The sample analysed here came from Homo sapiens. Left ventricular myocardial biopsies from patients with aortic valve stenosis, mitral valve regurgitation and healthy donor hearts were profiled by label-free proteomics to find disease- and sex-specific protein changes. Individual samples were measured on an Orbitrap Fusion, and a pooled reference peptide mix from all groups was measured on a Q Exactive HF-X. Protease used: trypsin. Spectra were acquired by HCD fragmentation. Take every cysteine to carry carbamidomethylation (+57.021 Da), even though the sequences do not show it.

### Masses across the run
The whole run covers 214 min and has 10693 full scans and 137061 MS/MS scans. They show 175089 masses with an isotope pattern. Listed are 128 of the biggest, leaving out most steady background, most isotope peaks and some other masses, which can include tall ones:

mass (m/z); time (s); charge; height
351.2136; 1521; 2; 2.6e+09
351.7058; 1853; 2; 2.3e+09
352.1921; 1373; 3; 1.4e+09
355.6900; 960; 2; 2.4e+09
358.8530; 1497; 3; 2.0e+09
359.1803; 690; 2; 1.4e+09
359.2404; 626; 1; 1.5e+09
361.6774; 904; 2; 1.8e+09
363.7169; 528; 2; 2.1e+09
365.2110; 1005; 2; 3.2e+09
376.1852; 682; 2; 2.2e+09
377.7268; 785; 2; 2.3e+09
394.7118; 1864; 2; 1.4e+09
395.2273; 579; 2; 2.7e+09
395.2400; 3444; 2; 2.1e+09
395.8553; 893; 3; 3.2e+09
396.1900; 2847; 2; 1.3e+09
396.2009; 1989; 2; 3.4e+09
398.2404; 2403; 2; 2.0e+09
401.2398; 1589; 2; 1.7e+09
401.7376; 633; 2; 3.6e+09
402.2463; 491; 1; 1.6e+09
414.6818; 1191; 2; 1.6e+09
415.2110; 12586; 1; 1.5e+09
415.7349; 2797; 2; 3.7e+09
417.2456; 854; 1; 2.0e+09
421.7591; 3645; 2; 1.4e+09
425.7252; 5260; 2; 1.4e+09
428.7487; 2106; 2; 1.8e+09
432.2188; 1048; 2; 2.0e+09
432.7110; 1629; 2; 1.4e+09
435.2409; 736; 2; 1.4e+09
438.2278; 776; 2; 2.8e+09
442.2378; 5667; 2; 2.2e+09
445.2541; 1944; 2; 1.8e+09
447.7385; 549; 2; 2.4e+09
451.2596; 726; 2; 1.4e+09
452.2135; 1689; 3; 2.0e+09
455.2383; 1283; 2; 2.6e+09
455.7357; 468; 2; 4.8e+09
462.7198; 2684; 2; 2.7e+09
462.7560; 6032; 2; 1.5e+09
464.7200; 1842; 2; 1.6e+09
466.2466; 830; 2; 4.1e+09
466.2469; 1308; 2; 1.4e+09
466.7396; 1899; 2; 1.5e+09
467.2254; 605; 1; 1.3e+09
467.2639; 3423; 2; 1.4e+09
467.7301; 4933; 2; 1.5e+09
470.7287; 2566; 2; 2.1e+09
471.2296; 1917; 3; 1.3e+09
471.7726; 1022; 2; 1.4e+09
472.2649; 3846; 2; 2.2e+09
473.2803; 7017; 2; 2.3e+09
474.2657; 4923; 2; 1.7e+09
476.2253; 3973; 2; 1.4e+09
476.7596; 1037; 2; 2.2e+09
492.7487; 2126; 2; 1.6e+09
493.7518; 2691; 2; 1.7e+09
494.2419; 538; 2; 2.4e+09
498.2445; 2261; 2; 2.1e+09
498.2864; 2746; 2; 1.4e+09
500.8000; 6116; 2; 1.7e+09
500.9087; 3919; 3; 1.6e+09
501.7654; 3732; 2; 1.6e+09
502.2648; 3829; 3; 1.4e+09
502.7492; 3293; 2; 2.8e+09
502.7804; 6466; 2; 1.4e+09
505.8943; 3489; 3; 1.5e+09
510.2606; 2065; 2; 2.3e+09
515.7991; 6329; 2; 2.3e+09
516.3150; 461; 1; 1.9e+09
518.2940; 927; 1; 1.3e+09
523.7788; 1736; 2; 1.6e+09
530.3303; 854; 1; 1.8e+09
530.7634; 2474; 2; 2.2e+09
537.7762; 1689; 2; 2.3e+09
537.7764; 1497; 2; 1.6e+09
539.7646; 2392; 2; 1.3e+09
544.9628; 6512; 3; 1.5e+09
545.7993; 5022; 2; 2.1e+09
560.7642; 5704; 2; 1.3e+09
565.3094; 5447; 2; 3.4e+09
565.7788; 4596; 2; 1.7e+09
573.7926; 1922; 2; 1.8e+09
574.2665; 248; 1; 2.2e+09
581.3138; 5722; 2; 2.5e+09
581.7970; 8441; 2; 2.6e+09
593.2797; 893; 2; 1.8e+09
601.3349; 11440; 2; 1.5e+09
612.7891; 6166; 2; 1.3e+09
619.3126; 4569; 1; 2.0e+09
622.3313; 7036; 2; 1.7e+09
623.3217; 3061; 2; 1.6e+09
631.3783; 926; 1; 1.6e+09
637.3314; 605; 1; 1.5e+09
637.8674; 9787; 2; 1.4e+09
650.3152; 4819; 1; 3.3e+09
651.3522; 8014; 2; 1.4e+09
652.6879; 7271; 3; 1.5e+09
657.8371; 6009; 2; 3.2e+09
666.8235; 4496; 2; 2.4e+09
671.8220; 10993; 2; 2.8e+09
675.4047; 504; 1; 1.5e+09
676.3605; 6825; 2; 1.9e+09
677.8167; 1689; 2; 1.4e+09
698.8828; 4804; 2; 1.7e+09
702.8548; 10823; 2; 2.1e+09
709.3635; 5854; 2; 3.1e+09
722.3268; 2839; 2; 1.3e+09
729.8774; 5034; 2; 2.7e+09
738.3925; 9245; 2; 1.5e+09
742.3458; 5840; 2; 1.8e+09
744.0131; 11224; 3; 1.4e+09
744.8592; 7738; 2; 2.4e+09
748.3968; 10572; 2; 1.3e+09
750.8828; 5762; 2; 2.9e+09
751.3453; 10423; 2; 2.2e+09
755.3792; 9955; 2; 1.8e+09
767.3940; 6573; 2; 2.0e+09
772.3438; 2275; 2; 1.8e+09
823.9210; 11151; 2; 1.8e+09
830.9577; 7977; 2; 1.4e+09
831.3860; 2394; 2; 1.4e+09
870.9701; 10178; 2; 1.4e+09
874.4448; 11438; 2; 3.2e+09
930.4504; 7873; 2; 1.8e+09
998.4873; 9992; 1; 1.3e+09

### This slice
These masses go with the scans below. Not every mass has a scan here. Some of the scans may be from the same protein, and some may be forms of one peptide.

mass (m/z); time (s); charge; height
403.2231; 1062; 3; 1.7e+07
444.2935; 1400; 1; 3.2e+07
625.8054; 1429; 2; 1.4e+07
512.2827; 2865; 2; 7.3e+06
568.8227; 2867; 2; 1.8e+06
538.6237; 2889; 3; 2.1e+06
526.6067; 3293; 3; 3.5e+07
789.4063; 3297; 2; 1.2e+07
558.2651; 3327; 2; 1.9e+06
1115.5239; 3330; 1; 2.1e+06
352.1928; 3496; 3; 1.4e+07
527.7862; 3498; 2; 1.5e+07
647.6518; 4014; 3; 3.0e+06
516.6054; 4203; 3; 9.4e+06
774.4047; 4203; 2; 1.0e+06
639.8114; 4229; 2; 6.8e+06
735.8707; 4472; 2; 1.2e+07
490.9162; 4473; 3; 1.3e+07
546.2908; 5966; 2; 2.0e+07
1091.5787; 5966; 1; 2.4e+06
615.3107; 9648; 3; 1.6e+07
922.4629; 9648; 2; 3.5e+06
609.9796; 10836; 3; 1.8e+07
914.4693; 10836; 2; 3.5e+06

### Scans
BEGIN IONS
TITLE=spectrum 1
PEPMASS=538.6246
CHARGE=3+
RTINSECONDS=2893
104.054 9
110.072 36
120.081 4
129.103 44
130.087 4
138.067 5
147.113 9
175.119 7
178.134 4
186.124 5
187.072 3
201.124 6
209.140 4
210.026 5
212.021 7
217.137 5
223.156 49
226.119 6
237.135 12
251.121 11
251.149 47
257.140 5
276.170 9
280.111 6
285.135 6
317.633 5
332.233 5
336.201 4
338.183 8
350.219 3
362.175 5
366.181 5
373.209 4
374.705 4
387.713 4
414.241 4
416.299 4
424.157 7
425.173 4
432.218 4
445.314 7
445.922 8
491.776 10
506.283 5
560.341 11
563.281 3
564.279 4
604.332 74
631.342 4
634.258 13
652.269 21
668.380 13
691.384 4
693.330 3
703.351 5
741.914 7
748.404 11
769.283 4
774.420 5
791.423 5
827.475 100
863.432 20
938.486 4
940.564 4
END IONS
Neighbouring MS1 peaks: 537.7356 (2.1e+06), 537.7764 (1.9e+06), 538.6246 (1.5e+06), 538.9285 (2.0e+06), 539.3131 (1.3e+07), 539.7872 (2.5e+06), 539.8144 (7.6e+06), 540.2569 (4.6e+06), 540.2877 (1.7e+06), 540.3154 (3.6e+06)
Proposed peptide: MFKPQPVDRPVGSR (90%)
Protein: Xin actin-binding repeat-containing protein 1 (XIRP1, Q702N8)
Matched peaks: y11++ = 604.332 | y12++ = 668.380 | a2 = 251.121 | y9++ = 491.776 | M immonium = 104.054 | y12+++ = 445.922 | y1 = 175.119 | y13++ = 741.914 | F immonium = 120.081 | y6++ = 336.201

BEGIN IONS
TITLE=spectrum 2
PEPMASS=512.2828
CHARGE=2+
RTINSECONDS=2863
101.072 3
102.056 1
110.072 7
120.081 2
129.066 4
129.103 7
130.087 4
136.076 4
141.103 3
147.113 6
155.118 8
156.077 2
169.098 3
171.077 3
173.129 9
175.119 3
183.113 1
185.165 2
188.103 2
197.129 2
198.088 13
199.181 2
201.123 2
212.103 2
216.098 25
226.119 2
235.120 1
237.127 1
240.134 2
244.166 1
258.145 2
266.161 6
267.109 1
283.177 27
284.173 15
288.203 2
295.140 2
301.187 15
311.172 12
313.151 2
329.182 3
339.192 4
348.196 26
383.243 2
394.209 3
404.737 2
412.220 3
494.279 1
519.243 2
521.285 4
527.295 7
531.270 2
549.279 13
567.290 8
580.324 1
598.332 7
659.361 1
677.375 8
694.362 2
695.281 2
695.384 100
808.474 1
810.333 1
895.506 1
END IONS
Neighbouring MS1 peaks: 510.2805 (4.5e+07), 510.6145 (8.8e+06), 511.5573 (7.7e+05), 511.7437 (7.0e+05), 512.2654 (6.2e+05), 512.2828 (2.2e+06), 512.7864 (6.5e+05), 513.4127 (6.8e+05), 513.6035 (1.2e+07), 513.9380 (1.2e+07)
Proposed peptide: AGSIPAGSVHK (99%)
Protein: Xin actin-binding repeat-containing protein 1 (XIRP1, Q702N8)
Matched peaks: y7 = 695.384 | y7++ = 348.196 | b3 = 216.098 | a4 = 301.187 | y2 = 284.173 | b3-H2O = 198.088 | internal PAGSVH = 549.279 | b4-H2O = 311.172 | internal SI-CO = 173.129 | y7-H2O = 677.375 | y6 = 598.332 | H immonium = 110.072 | y1-H2O = 129.103 | y5 = 527.295 | y1 = 147.113 | y2-H2O = 266.161 | b2 = 129.066 | y7-H2O++ = 339.192 | y1-NH3 = 130.087 | internal PA = 169.098 | a2 = 101.072 | internal PAGSV = 412.220 | b4 = 329.182 | internal PA-CO = 141.103 | internal PAG = 226.119 | y3 = 383.243 | internal GSI-H2O = 240.134 | internal PAGS = 313.151 | a3 = 188.103 | internal GSI = 258.145 | internal SI = 201.123 | y8++ = 404.737 | y8 = 808.474 | y6-H2O = 580.324 | internal SI-H2O = 183.113 | y9 = 895.506

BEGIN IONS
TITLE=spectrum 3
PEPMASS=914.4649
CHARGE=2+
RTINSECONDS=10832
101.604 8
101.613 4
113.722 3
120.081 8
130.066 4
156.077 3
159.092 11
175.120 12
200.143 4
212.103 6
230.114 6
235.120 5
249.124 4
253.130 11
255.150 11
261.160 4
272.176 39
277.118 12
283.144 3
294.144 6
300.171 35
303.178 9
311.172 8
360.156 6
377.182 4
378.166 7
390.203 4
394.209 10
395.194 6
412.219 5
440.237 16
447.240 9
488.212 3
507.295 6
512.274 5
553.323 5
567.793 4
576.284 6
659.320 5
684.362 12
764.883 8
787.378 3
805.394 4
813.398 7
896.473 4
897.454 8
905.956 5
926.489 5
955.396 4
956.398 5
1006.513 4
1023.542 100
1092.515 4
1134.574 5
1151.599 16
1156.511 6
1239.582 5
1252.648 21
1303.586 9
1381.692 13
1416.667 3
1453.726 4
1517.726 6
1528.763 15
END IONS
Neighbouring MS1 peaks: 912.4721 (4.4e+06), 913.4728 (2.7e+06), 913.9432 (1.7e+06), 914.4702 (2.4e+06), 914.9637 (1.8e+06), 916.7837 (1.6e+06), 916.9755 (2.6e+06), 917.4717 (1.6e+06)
Proposed peptide: WLFETQPLEMIHQR (99%)
Protein: Xin actin-binding repeat-containing protein 1 (XIRP1, Q702N8)
Matched peaks: y8 = 1023.542 | a2 = 272.176 | b2 = 300.171 | y10 = 1252.648 | y9 = 1151.599 | y3 = 440.237 | y12 = 1528.763 | y11 = 1381.692 | internal FE = 277.118 | y1 = 175.120 | y5 = 684.362 | W immonium = 159.092 | b3 = 447.240 | y2 = 303.178 | F immonium = 120.081 | y12++ = 764.883 | y6 = 813.398 | internal FET = 378.166 | internal TQ-H2O = 212.103 | internal FET-H2O = 360.156 | internal TQ = 230.114 | b4 = 576.284 | y8++ = 512.274 | y4 = 553.323 | b5-H2O = 659.320 | y9-NH3 = 1134.574 | prec-NH3++ = 905.956 | y7 = 926.489 | y8-NH3 = 1006.513 | internal FE-CO = 249.124 | y9-NH3++ = 567.793 | b6 = 805.394 | internal LF = 261.160 | internal LFE = 390.203 | b6-H2O = 787.378

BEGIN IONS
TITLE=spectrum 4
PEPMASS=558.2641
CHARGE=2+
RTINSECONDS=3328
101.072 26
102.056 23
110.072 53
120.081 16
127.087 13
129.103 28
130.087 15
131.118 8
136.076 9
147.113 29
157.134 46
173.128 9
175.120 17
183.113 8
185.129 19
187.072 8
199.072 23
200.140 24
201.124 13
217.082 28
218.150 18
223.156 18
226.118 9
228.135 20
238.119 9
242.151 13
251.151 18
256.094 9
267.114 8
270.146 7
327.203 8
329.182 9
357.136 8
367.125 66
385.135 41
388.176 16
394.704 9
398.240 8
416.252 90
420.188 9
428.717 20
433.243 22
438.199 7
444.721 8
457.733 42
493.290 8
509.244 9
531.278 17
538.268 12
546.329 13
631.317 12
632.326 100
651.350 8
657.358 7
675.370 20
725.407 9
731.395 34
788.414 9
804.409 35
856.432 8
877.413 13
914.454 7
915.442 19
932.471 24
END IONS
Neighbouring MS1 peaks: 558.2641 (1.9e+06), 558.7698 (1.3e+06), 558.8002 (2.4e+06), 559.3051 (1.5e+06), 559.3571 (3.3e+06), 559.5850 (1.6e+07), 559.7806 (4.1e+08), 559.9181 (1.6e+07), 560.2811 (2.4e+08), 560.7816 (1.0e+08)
Proposed peptide: (-17.03)-QGSEVTDPTAK (99%)
Protein: Xin actin-binding repeat-containing protein 1 (XIRP1, Q702N8)
Matched peaks: y6 = 632.326 | y4 = 416.252 | b4-H2O = 367.125 | b4 = 385.135 | y7 = 731.395 | y1 = 147.113 | y1-H2O = 129.103 | Q immonium = 101.072 | y2-H2O = 200.140 | E immonium = 102.056 | y2 = 218.150 | y5 = 531.278 | y1-NH3 = 130.087 | y2-NH3 = 201.124 | b3 = 256.094 | y4-H2O = 398.240 | internal PTA = 270.146
Probable co-eluting peptide: ALQEELSQAK (2+, m/z 558.80): b2 = 185.129 | y4 = 433.243 | y5 = 546.329 | y6 = 675.370 | y7 = 804.409 | y8 = 932.471

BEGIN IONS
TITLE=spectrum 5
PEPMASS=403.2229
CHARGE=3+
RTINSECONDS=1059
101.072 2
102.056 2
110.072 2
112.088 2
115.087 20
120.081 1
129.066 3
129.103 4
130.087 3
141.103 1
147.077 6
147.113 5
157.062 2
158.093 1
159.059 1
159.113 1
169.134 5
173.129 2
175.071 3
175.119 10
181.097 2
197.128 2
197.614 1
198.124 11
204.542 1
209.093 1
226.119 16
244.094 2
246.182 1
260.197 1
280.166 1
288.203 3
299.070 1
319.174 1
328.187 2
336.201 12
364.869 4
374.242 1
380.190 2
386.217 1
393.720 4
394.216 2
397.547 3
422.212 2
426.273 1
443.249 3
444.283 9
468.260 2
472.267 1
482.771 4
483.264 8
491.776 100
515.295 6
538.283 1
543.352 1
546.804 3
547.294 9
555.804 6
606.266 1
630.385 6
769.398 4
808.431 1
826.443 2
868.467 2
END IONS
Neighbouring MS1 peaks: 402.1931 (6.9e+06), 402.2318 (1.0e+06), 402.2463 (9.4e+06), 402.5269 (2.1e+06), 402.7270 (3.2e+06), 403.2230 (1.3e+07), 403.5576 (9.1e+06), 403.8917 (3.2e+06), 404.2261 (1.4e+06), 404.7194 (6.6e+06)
Relative to scan 1, the neutral mass is about 406.21 Da lighter. The peaks in common include that scan's y1, y6++ and y9++.
Proposed peptide: PQPVDRPVGSR (99%)
Protein: Xin actin-binding repeat-containing protein 1 (XIRP1, Q702N8)
Matched peaks: y9++ = 491.776 | b2 = 226.119 | y6++ = 336.201 | a2 = 198.124 | y1 = 175.119 | y10-NH3++ = 547.294 | y9-NH3++ = 483.264 | y5 = 515.295 | y10++ = 555.804 | internal PV-CO = 169.134 | y7-NH3 = 769.398 | y9-H2O++ = 482.771 | y8++ = 443.249 | y10-H2O++ = 546.804 | prec-NH3+++ = 397.547 | Q immonium = 101.072 | internal PVDR = 468.260 | y8-NH3 = 868.467 | internal PV = 197.128 | y9+++ = 328.187 | R-NH3 immonium = 112.088 | y3 = 319.174 | y1-NH3 = 158.093 | b2-NH3 = 209.093

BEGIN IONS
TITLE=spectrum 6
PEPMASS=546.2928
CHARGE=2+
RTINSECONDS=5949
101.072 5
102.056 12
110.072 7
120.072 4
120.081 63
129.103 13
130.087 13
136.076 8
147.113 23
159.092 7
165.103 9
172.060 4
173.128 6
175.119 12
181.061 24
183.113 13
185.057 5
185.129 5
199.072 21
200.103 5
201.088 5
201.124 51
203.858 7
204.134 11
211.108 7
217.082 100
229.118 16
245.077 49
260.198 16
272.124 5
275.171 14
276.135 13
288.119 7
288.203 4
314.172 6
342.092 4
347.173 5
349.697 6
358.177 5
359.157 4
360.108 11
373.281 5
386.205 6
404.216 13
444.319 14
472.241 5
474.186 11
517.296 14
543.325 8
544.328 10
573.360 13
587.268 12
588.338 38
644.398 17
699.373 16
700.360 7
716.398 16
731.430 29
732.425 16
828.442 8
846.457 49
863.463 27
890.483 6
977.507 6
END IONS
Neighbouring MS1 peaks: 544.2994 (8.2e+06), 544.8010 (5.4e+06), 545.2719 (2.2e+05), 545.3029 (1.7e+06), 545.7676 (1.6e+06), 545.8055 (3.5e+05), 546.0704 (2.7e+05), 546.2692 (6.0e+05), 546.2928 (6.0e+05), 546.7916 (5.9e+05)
Proposed peptide: EVFQALEAGK (99%)
Protein: Xin actin-binding repeat-containing protein 1 (XIRP1, Q702N8)
Matched peaks: F immonium = 120.081 | a2 = 201.124 | y6 = 588.338 | y8 = 863.463 | y1 = 147.113 | y7-NH3 = 699.373 | b2 = 229.118 | y7 = 716.398 | y3 = 275.171 | y5 = 517.296 | y1-H2O = 129.103 | y4 = 404.216 | y1-NH3 = 130.087 | a1 = 102.056 | y2 = 204.134 | b2-H2O = 211.108 | y4-H2O = 386.205 | internal ALE = 314.172 | y7-H2O++ = 349.697 | b3-H2O = 358.177 | Q immonium = 101.072 | internal FQA = 347.173
Probable co-eluting peptide: DEDSAEALLK (2+, m/z 545.77): b2 = 245.077 | y2 = 260.198 | y3 = 373.281 | y4 = 444.319 | y5 = 573.360 | y6 = 644.398 | y7 = 731.430 | y8 = 846.457

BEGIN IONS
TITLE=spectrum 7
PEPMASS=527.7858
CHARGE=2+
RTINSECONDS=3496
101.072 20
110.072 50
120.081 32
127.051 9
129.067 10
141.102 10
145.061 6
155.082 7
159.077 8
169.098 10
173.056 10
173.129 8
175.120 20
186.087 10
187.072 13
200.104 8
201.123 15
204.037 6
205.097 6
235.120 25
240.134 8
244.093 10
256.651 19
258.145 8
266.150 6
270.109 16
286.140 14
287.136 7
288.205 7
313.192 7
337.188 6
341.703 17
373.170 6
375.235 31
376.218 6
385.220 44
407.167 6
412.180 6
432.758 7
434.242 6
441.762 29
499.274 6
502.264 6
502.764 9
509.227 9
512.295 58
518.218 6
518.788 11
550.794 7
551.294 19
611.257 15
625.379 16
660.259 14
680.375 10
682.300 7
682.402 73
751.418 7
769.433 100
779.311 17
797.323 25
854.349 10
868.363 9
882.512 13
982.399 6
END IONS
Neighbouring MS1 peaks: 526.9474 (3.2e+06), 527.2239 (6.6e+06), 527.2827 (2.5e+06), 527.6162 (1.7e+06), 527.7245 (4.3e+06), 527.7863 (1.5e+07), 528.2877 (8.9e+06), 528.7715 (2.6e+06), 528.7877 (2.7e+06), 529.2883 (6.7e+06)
Proposed peptide: GDLSGLHSLR (99%)
Protein: Xin actin-binding repeat-containing protein 1 (XIRP1, Q702N8)
Matched peaks: y7 = 769.433 | y6 = 682.402 | y4 = 512.295 | H immonium = 110.072 | y7++ = 385.220 | y3 = 375.235 | y8++ = 441.762 | y1 = 175.120 | y6++ = 341.703 | y5 = 625.379 | internal LS = 201.123 | b3 = 286.140 | y8 = 882.512 | b2 = 173.056 | a3 = 258.145 | internal LS-CO = 173.129 | y8-H2O++ = 432.758 | y7-H2O = 751.418 | y2 = 288.205 | y5++ = 313.192 | y7-H2O++ = 376.218 | a2 = 145.061 | b4 = 373.170 | y9++ = 499.274 | b5-H2O = 412.180

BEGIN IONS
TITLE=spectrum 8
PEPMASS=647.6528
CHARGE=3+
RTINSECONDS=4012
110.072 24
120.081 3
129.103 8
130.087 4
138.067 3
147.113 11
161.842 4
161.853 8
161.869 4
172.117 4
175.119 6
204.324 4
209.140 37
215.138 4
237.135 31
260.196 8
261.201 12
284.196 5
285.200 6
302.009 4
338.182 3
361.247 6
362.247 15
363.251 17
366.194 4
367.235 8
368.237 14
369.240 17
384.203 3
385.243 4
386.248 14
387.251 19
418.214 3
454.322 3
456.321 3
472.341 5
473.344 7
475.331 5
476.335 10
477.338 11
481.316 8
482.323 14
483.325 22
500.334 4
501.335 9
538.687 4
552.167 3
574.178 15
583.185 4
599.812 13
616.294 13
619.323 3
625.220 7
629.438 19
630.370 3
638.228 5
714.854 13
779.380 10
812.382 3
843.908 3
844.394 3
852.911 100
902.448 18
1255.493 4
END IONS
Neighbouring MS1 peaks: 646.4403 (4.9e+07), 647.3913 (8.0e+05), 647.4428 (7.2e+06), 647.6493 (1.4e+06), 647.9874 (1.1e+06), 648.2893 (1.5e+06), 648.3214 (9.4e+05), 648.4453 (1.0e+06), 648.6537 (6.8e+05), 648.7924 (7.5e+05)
Proposed peptide: HVFETEPLQASGRPCGR (90%)
Protein: Xin actin-binding repeat-containing protein 1 (XIRP1, Q702N8)
Matched peaks: y15++ = 852.911 | a2 = 209.140 | b2 = 237.135 | H immonium = 110.072 | y16++ = 902.448 | y13++ = 714.854 | y11++ = 599.812 | y14++ = 779.380 | y1 = 175.119 | b3-H2O = 366.194 | b3 = 384.203 | y15-H2O++ = 843.908 | F immonium = 120.081 | y15-NH3++ = 844.394

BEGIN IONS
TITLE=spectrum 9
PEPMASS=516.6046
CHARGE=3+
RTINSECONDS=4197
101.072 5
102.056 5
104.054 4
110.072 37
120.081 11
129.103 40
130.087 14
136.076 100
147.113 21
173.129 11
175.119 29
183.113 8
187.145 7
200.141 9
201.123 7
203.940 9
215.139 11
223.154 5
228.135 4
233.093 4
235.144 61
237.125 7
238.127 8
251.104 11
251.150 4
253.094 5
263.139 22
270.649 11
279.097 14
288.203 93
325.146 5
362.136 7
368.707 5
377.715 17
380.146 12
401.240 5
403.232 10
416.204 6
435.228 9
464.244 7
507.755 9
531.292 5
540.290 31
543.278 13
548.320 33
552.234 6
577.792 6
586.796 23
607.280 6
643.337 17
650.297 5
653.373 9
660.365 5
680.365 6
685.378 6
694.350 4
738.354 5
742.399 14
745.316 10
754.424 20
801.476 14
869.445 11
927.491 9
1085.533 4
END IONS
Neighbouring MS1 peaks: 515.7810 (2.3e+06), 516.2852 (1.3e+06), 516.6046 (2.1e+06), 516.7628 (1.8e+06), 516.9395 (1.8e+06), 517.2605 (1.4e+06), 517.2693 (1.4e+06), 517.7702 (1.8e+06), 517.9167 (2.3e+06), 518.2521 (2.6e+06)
Proposed peptide: YVLSGTGQGHPYIR (99%)
Protein: Xin actin-binding repeat-containing protein 1 (XIRP1, Q702N8)
Matched peaks: Y immonium = 136.076 | y2 = 288.203 | a2 = 235.144 | H immonium = 110.072 | y4 = 548.320 | y1 = 175.119 | y11++ = 586.796 | b2 = 263.139 | y12++ = 643.337 | y6 = 742.399 | y10++ = 543.278 | internal LS-CO = 173.129 | internal LS-H2O = 183.113 | internal LS = 201.123 | y8++ = 464.244 | y5 = 685.378 | y11-H2O++ = 577.792 | Q immonium = 101.072 | y4-NH3 = 531.292

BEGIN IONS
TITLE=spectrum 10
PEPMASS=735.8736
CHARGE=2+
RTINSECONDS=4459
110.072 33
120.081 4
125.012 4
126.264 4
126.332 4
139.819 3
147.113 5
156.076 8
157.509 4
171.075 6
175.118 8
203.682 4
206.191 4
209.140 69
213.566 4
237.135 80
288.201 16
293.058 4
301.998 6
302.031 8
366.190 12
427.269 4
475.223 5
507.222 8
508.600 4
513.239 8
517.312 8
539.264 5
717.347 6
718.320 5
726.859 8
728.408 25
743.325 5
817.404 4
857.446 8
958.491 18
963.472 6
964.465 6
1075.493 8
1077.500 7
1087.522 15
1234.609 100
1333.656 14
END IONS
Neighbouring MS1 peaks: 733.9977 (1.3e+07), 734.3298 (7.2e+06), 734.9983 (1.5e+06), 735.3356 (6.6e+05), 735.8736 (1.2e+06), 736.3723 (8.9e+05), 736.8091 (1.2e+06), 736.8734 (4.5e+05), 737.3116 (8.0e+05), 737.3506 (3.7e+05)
Proposed peptide: HVFETEPLQASGR (99%)
Protein: Xin actin-binding repeat-containing protein 1 (XIRP1, Q702N8)
Matched peaks: y11 = 1234.609 | b2 = 237.135 | a2 = 209.140 | H immonium = 110.072 | y7 = 728.408 | y9 = 958.491 | y10 = 1087.522 | y12 = 1333.656 | b3-H2O = 366.190 | y1 = 175.118 | prec-H2O++ = 726.859 | b4 = 513.239 | y8 = 857.446 | b6 = 743.325 | F immonium = 120.081

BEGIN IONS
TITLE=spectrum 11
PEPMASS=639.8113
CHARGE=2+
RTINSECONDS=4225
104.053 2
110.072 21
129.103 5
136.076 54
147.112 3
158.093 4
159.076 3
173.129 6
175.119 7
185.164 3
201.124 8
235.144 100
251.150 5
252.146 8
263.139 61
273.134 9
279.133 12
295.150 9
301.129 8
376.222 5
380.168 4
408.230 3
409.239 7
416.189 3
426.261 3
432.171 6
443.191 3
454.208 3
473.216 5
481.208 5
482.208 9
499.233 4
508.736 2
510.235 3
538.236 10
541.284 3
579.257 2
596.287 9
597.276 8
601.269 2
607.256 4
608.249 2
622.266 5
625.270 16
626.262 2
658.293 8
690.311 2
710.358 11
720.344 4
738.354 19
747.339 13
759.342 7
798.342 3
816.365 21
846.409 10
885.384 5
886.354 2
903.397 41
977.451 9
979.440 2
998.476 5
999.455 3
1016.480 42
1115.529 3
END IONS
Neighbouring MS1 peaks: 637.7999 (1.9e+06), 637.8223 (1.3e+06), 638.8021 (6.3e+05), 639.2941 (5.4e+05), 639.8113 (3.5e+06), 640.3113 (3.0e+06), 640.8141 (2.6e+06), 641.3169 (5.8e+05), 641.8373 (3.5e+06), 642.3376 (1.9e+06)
Compared with scan 9, this peptide measures about 269.18 Da lighter. Shared peaks include scan 9's b2. Shifted by that mass, divided by the ion's charge: that scan's y4 to 279.133 (y2 here), y5 to 416.189 (y3 here), y6 to 473.216 (y4 here), y12++ to 508.736 (y10++ here).
Proposed peptide: YVLSGTGQGHPY (99%)
Protein: Xin actin-binding repeat-containing protein 1 (XIRP1, Q702N8)
Matched peaks: a2 = 235.144 | b2 = 263.139 | Y immonium = 136.076 | y10 = 1016.480 | y9 = 903.397 | y8 = 816.365 | H immonium = 110.072 | y2 = 279.133 | b9-NH3 = 846.409 | internal LS = 201.124 | y6 = 658.293 | y7 = 759.342 | internal LS-CO = 173.129 | y9-H2O = 885.384 | y10-H2O = 998.476 | b3 = 376.222 | y4 = 473.216 | y7++ = 380.168 | y3 = 416.189 | y10-NH3 = 999.455 | y11 = 1115.529 | y9-H2O++ = 443.191 | y8-H2O = 798.342 | internal GT = 159.076 | y10++ = 508.736 | y9-NH3 = 886.354 | y5 = 601.269

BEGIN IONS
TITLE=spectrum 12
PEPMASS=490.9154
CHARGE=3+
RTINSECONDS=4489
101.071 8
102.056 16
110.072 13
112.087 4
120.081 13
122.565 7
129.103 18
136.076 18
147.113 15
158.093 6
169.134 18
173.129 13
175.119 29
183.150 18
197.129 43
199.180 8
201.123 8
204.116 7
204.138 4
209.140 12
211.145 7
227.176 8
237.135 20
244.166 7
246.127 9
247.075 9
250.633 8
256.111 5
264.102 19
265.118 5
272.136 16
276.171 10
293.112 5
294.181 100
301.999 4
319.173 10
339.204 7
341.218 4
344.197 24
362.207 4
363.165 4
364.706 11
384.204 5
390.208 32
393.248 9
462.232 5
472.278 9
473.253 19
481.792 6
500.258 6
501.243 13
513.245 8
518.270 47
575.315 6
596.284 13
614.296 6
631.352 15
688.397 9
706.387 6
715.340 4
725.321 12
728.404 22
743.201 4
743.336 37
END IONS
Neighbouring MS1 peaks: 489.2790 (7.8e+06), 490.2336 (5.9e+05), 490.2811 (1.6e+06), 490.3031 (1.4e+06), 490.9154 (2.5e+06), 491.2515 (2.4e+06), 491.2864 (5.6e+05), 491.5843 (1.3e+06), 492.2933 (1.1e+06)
The same neutral mass as scan 10, in a different charge state. The peaks in common include that scan's b2, b4, b6, y1 and y7.
Proposed peptide: HVFETEPLQASGR (99%)
Protein: Xin actin-binding repeat-containing protein 1 (XIRP1, Q702N8)
Matched peaks: y5 = 518.270 | b6 = 743.336 | y4 = 390.208 | y1 = 175.119 | y7 = 728.404 | b2 = 237.135 | E immonium = 102.056 | y6 = 631.352 | y5-NH3 = 501.243 | b5-H2O = 596.284 | H immonium = 110.072 | F immonium = 120.081 | b6-H2O = 725.321 | a2 = 209.140 | y7++ = 364.706 | y3 = 319.173 | b4 = 513.245 | Q immonium = 101.071 | y5-H2O++ = 250.633 | internal PLQ = 339.204 | b5 = 614.296 | y5-H2O = 500.258 | y1-NH3 = 158.093 | b3 = 384.204 | a6 = 715.340 | b6-H2O++ = 363.165 | R-NH3 immonium = 112.087

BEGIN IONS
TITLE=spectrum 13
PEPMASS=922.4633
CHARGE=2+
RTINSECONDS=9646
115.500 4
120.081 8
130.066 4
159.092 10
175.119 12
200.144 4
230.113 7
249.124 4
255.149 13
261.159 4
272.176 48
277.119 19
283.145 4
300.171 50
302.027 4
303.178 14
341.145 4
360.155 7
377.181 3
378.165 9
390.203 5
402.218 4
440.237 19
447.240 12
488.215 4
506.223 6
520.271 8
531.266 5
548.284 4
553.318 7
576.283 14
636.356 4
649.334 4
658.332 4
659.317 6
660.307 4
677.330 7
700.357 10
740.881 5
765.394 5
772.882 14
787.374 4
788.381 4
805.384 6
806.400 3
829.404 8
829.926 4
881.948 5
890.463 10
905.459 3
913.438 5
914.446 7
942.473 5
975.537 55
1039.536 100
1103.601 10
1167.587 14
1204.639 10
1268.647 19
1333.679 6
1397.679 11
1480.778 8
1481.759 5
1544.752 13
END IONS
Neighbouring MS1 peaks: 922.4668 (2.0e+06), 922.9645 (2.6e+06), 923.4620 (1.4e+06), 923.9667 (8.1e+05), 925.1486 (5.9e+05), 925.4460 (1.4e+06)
Compared with scan 3, the neutral mass is about 16.00 Da heavier. Shared peaks include that scan's b2, b3, b4, b6, y1, y2, y3 and y4. Shifted by that mass, divided by the ion's charge: scan 3's y5 to 700.357, y6 to 829.404, y7 to 942.473, y8 to 1039.536, y8++ to 520.271.
Proposed peptide: WLFETQPLEM(+15.99)IHQR (99%)
Protein: Xin actin-binding repeat-containing protein 1 (XIRP1, Q702N8)
Matched peaks: y8 = 1039.536 | y8-CH4SO = 975.537 | b2 = 300.171 | a2 = 272.176 | y3 = 440.237 | internal FE = 277.119 | y10 = 1268.647 | y2 = 303.178 | y12++ = 772.882 | y9 = 1167.587 | b4 = 576.283 | y12 = 1544.752 | b3 = 447.240 | y1 = 175.119 | y11 = 1397.679 | W immonium = 159.092 | y9-CH4SO = 1103.601 | y5 = 700.357 | prec-CH4SO++ = 890.463 | y10-CH4SO = 1204.639 | internal FET = 378.165 | y8++ = 520.271 | F immonium = 120.081 | y6 = 829.404 | internal TQ = 230.113 | y4 = 553.318 | internal FET-H2O = 360.155 | b5 = 677.330 | b6 = 805.384 | b5-H2O = 659.317 | y11-CH4SO = 1333.679 | internal FETQ = 506.223 | y12-CH4SO++ = 740.881 | y7 = 942.473 | internal LFE = 390.203 | b6-H2O isotope = 788.381 | b6-H2O = 787.374 | y5-CH4SO = 636.356 | internal FE-CO = 249.124 | a5 = 649.334 | a4 = 548.284 | internal LF = 261.159

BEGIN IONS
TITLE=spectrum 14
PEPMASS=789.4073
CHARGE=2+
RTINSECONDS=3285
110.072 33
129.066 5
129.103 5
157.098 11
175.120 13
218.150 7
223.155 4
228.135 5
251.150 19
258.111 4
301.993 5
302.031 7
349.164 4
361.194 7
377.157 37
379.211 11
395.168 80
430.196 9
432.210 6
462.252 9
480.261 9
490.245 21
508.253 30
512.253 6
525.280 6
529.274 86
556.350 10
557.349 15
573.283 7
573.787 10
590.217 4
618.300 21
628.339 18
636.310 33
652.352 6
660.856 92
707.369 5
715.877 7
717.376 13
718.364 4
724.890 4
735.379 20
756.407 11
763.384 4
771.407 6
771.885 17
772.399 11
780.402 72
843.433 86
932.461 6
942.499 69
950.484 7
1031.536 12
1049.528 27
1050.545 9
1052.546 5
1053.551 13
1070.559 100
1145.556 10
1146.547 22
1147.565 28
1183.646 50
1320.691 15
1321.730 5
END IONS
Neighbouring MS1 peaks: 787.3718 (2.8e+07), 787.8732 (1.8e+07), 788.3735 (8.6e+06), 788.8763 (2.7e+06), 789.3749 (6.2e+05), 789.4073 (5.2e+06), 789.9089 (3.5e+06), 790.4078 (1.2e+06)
Proposed peptide: EQHLQVSQVPAGER (99%)
Protein: Xin actin-binding repeat-containing protein 1 (XIRP1, Q702N8)
Matched peaks: y10 = 1070.559 | y12++ = 660.856 | y8 = 843.433 | y5 = 529.274 | b3 = 395.168 | prec-H2O++ = 780.402 | y9 = 942.499 | y11 = 1183.646 | b3-H2O = 377.157 | H immonium = 110.072 | b5 = 636.310 | b4 = 508.253 | b9 = 1049.528 | b5-H2O = 618.300 | b4-H2O = 490.245 | b6 = 735.379 | internal HL = 251.150 | y6 = 628.339 | y12 = 1320.691 | y1 = 175.120 | y10-NH3 = 1053.551 | b6-H2O = 717.376 | b9-H2O = 1031.536 | internal QHL = 379.211 | y7 = 756.407 | a4 = 480.261 | y13-H2O++ = 715.877 | b8 = 950.484 | y5-NH3 = 512.253 | b9++ = 525.280 | b8-H2O = 932.461 | y12-NH3++ = 652.352 | y10-H2O = 1052.546 | internal QV = 228.135 | internal AG = 129.066 | internal HL-CO = 223.155 | y13++ = 724.890 | b2 = 258.111 | b6-NH3 = 718.364

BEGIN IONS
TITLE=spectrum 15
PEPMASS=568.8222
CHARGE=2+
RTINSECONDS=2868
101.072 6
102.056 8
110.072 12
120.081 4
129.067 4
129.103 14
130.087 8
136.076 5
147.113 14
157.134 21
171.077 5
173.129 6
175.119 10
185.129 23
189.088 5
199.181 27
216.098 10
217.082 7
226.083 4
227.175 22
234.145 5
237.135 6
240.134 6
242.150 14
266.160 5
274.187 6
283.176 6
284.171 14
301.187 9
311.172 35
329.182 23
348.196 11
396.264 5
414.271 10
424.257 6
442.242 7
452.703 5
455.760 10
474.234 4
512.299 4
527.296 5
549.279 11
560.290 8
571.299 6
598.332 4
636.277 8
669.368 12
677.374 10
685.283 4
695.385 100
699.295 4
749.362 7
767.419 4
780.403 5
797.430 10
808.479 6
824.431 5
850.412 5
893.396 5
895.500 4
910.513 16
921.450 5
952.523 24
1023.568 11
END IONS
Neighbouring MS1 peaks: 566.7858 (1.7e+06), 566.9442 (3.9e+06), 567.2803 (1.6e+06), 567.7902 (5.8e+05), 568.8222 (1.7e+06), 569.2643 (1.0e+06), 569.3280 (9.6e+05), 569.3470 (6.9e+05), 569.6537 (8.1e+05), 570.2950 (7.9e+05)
Compared with scan 2, the neutral mass is about 113.08 Da heavier. The two peak together, so the shorter may have broken off the longer in the ion source. Recurring here: scan 2's y1, y2, y5, y6, y7, y7++ and y9. Moved by the same mass: scan 2's b2 to 242.150 (b3 here), b3 to 329.182 (b4 here).
Proposed peptide: IAGSIPAGSVHK (90%)
Protein: Xin actin-binding repeat-containing protein 1 (XIRP1, Q702N8)
Matched peaks: y7 = 695.385 | b4-H2O = 311.172 | y10 = 952.523 | b2 = 185.129 | b4 = 329.182 | a2 = 157.134 | y1-H2O = 129.103 | y2 = 284.171 | b3 = 242.150 | y1 = 147.113 | H immonium = 110.072 | y7++ = 348.196 | y11 = 1023.568 | internal PAGSVH = 549.279 | internal AGS = 216.098 | y7-H2O = 677.374 | a4 = 301.187 | y1-NH3 = 130.087 | internal VH = 237.135 | internal AG-CO = 101.072 | b5-H2O = 424.257 | y2-H2O = 266.160 | y5 = 527.296 | y9 = 895.500 | y6 = 598.332 | internal AG = 129.067

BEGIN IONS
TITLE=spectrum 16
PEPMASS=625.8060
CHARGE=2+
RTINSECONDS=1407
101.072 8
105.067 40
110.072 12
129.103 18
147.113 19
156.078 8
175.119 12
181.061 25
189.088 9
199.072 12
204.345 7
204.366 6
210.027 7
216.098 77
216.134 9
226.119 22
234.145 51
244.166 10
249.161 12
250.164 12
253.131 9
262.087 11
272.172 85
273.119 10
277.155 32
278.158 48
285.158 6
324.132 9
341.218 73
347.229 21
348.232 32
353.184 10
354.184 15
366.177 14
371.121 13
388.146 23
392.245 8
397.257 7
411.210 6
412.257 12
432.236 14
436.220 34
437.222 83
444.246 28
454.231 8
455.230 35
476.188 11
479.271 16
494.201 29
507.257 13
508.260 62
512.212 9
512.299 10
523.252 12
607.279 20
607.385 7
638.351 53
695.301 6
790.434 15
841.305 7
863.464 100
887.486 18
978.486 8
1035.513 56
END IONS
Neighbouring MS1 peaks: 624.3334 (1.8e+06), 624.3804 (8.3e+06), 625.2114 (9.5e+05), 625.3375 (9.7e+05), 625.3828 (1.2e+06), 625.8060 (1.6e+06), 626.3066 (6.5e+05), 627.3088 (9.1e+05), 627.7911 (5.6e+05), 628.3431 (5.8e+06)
Proposed peptide: SQGDPQPEAPPK (99%)
Protein: Xin actin-binding repeat-containing protein 1 (XIRP1, Q702N8)
Matched peaks: y8 = 863.464 | b2 = 216.098 | y3 = 341.218 | y10 = 1035.513 | y6 = 638.351 | b4 = 388.146 | y1 = 147.113 | y1-H2O = 129.103 | y8++ = 432.236 | b4-NH3 = 371.121 | b2-NH3 = 199.072 | internal PQPEA = 523.252 | y4 = 412.257 | y2 = 244.166 | b3 = 273.119 | Q immonium = 101.072 | y9 = 978.486

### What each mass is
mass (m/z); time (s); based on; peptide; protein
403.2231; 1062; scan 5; PQPVDRPVGSR; XIRP1
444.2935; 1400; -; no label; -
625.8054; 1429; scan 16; SQGDPQPEAPPK; XIRP1
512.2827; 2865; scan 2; AGSIPAGSVHK; XIRP1
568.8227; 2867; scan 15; IAGSIPAGSVHK; XIRP1
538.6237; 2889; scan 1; MFKPQPVDRPVGSR; XIRP1
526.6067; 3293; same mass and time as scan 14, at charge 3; EQHLQVSQVPAGER; XIRP1
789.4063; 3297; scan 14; EQHLQVSQVPAGER; XIRP1
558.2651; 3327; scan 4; (-17.03)-QGSEVTDPTAK; XIRP1
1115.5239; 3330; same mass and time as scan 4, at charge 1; (-17.03)-QGSEVTDPTAK; XIRP1
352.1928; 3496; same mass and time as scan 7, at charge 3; GDLSGLHSLR; XIRP1
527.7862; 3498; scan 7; GDLSGLHSLR; XIRP1
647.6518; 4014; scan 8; HVFETEPLQASGRPCGR; XIRP1
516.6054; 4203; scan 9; YVLSGTGQGHPYIR; XIRP1
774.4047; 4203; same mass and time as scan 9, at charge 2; YVLSGTGQGHPYIR; XIRP1
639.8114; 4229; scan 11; YVLSGTGQGHPY; XIRP1
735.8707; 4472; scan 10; HVFETEPLQASGR; XIRP1
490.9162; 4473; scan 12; HVFETEPLQASGR; XIRP1
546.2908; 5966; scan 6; EVFQALEAGK; XIRP1
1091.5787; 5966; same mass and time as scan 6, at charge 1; EVFQALEAGK; XIRP1
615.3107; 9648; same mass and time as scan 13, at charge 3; WLFETQPLEM(+15.99)IHQR; XIRP1
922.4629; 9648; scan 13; WLFETQPLEM(+15.99)IHQR; XIRP1
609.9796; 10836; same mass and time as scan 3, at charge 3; WLFETQPLEMIHQR; XIRP1
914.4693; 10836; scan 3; WLFETQPLEMIHQR; XIRP1

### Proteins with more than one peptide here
- Scans 1, 2, 3, 4, 5, 6, 7, 8, 9, 10, 11, 12, 13, 14, 15 and 16: 14 peptides of Xin actin-binding repeat-containing protein 1 (XIRP1, Q702N8). These scans cover residues 552-565, 577-588, 610-620, 629-656, 661-677, 698-707, 716-727, 805-818 and 936-945 of its 1843 residues.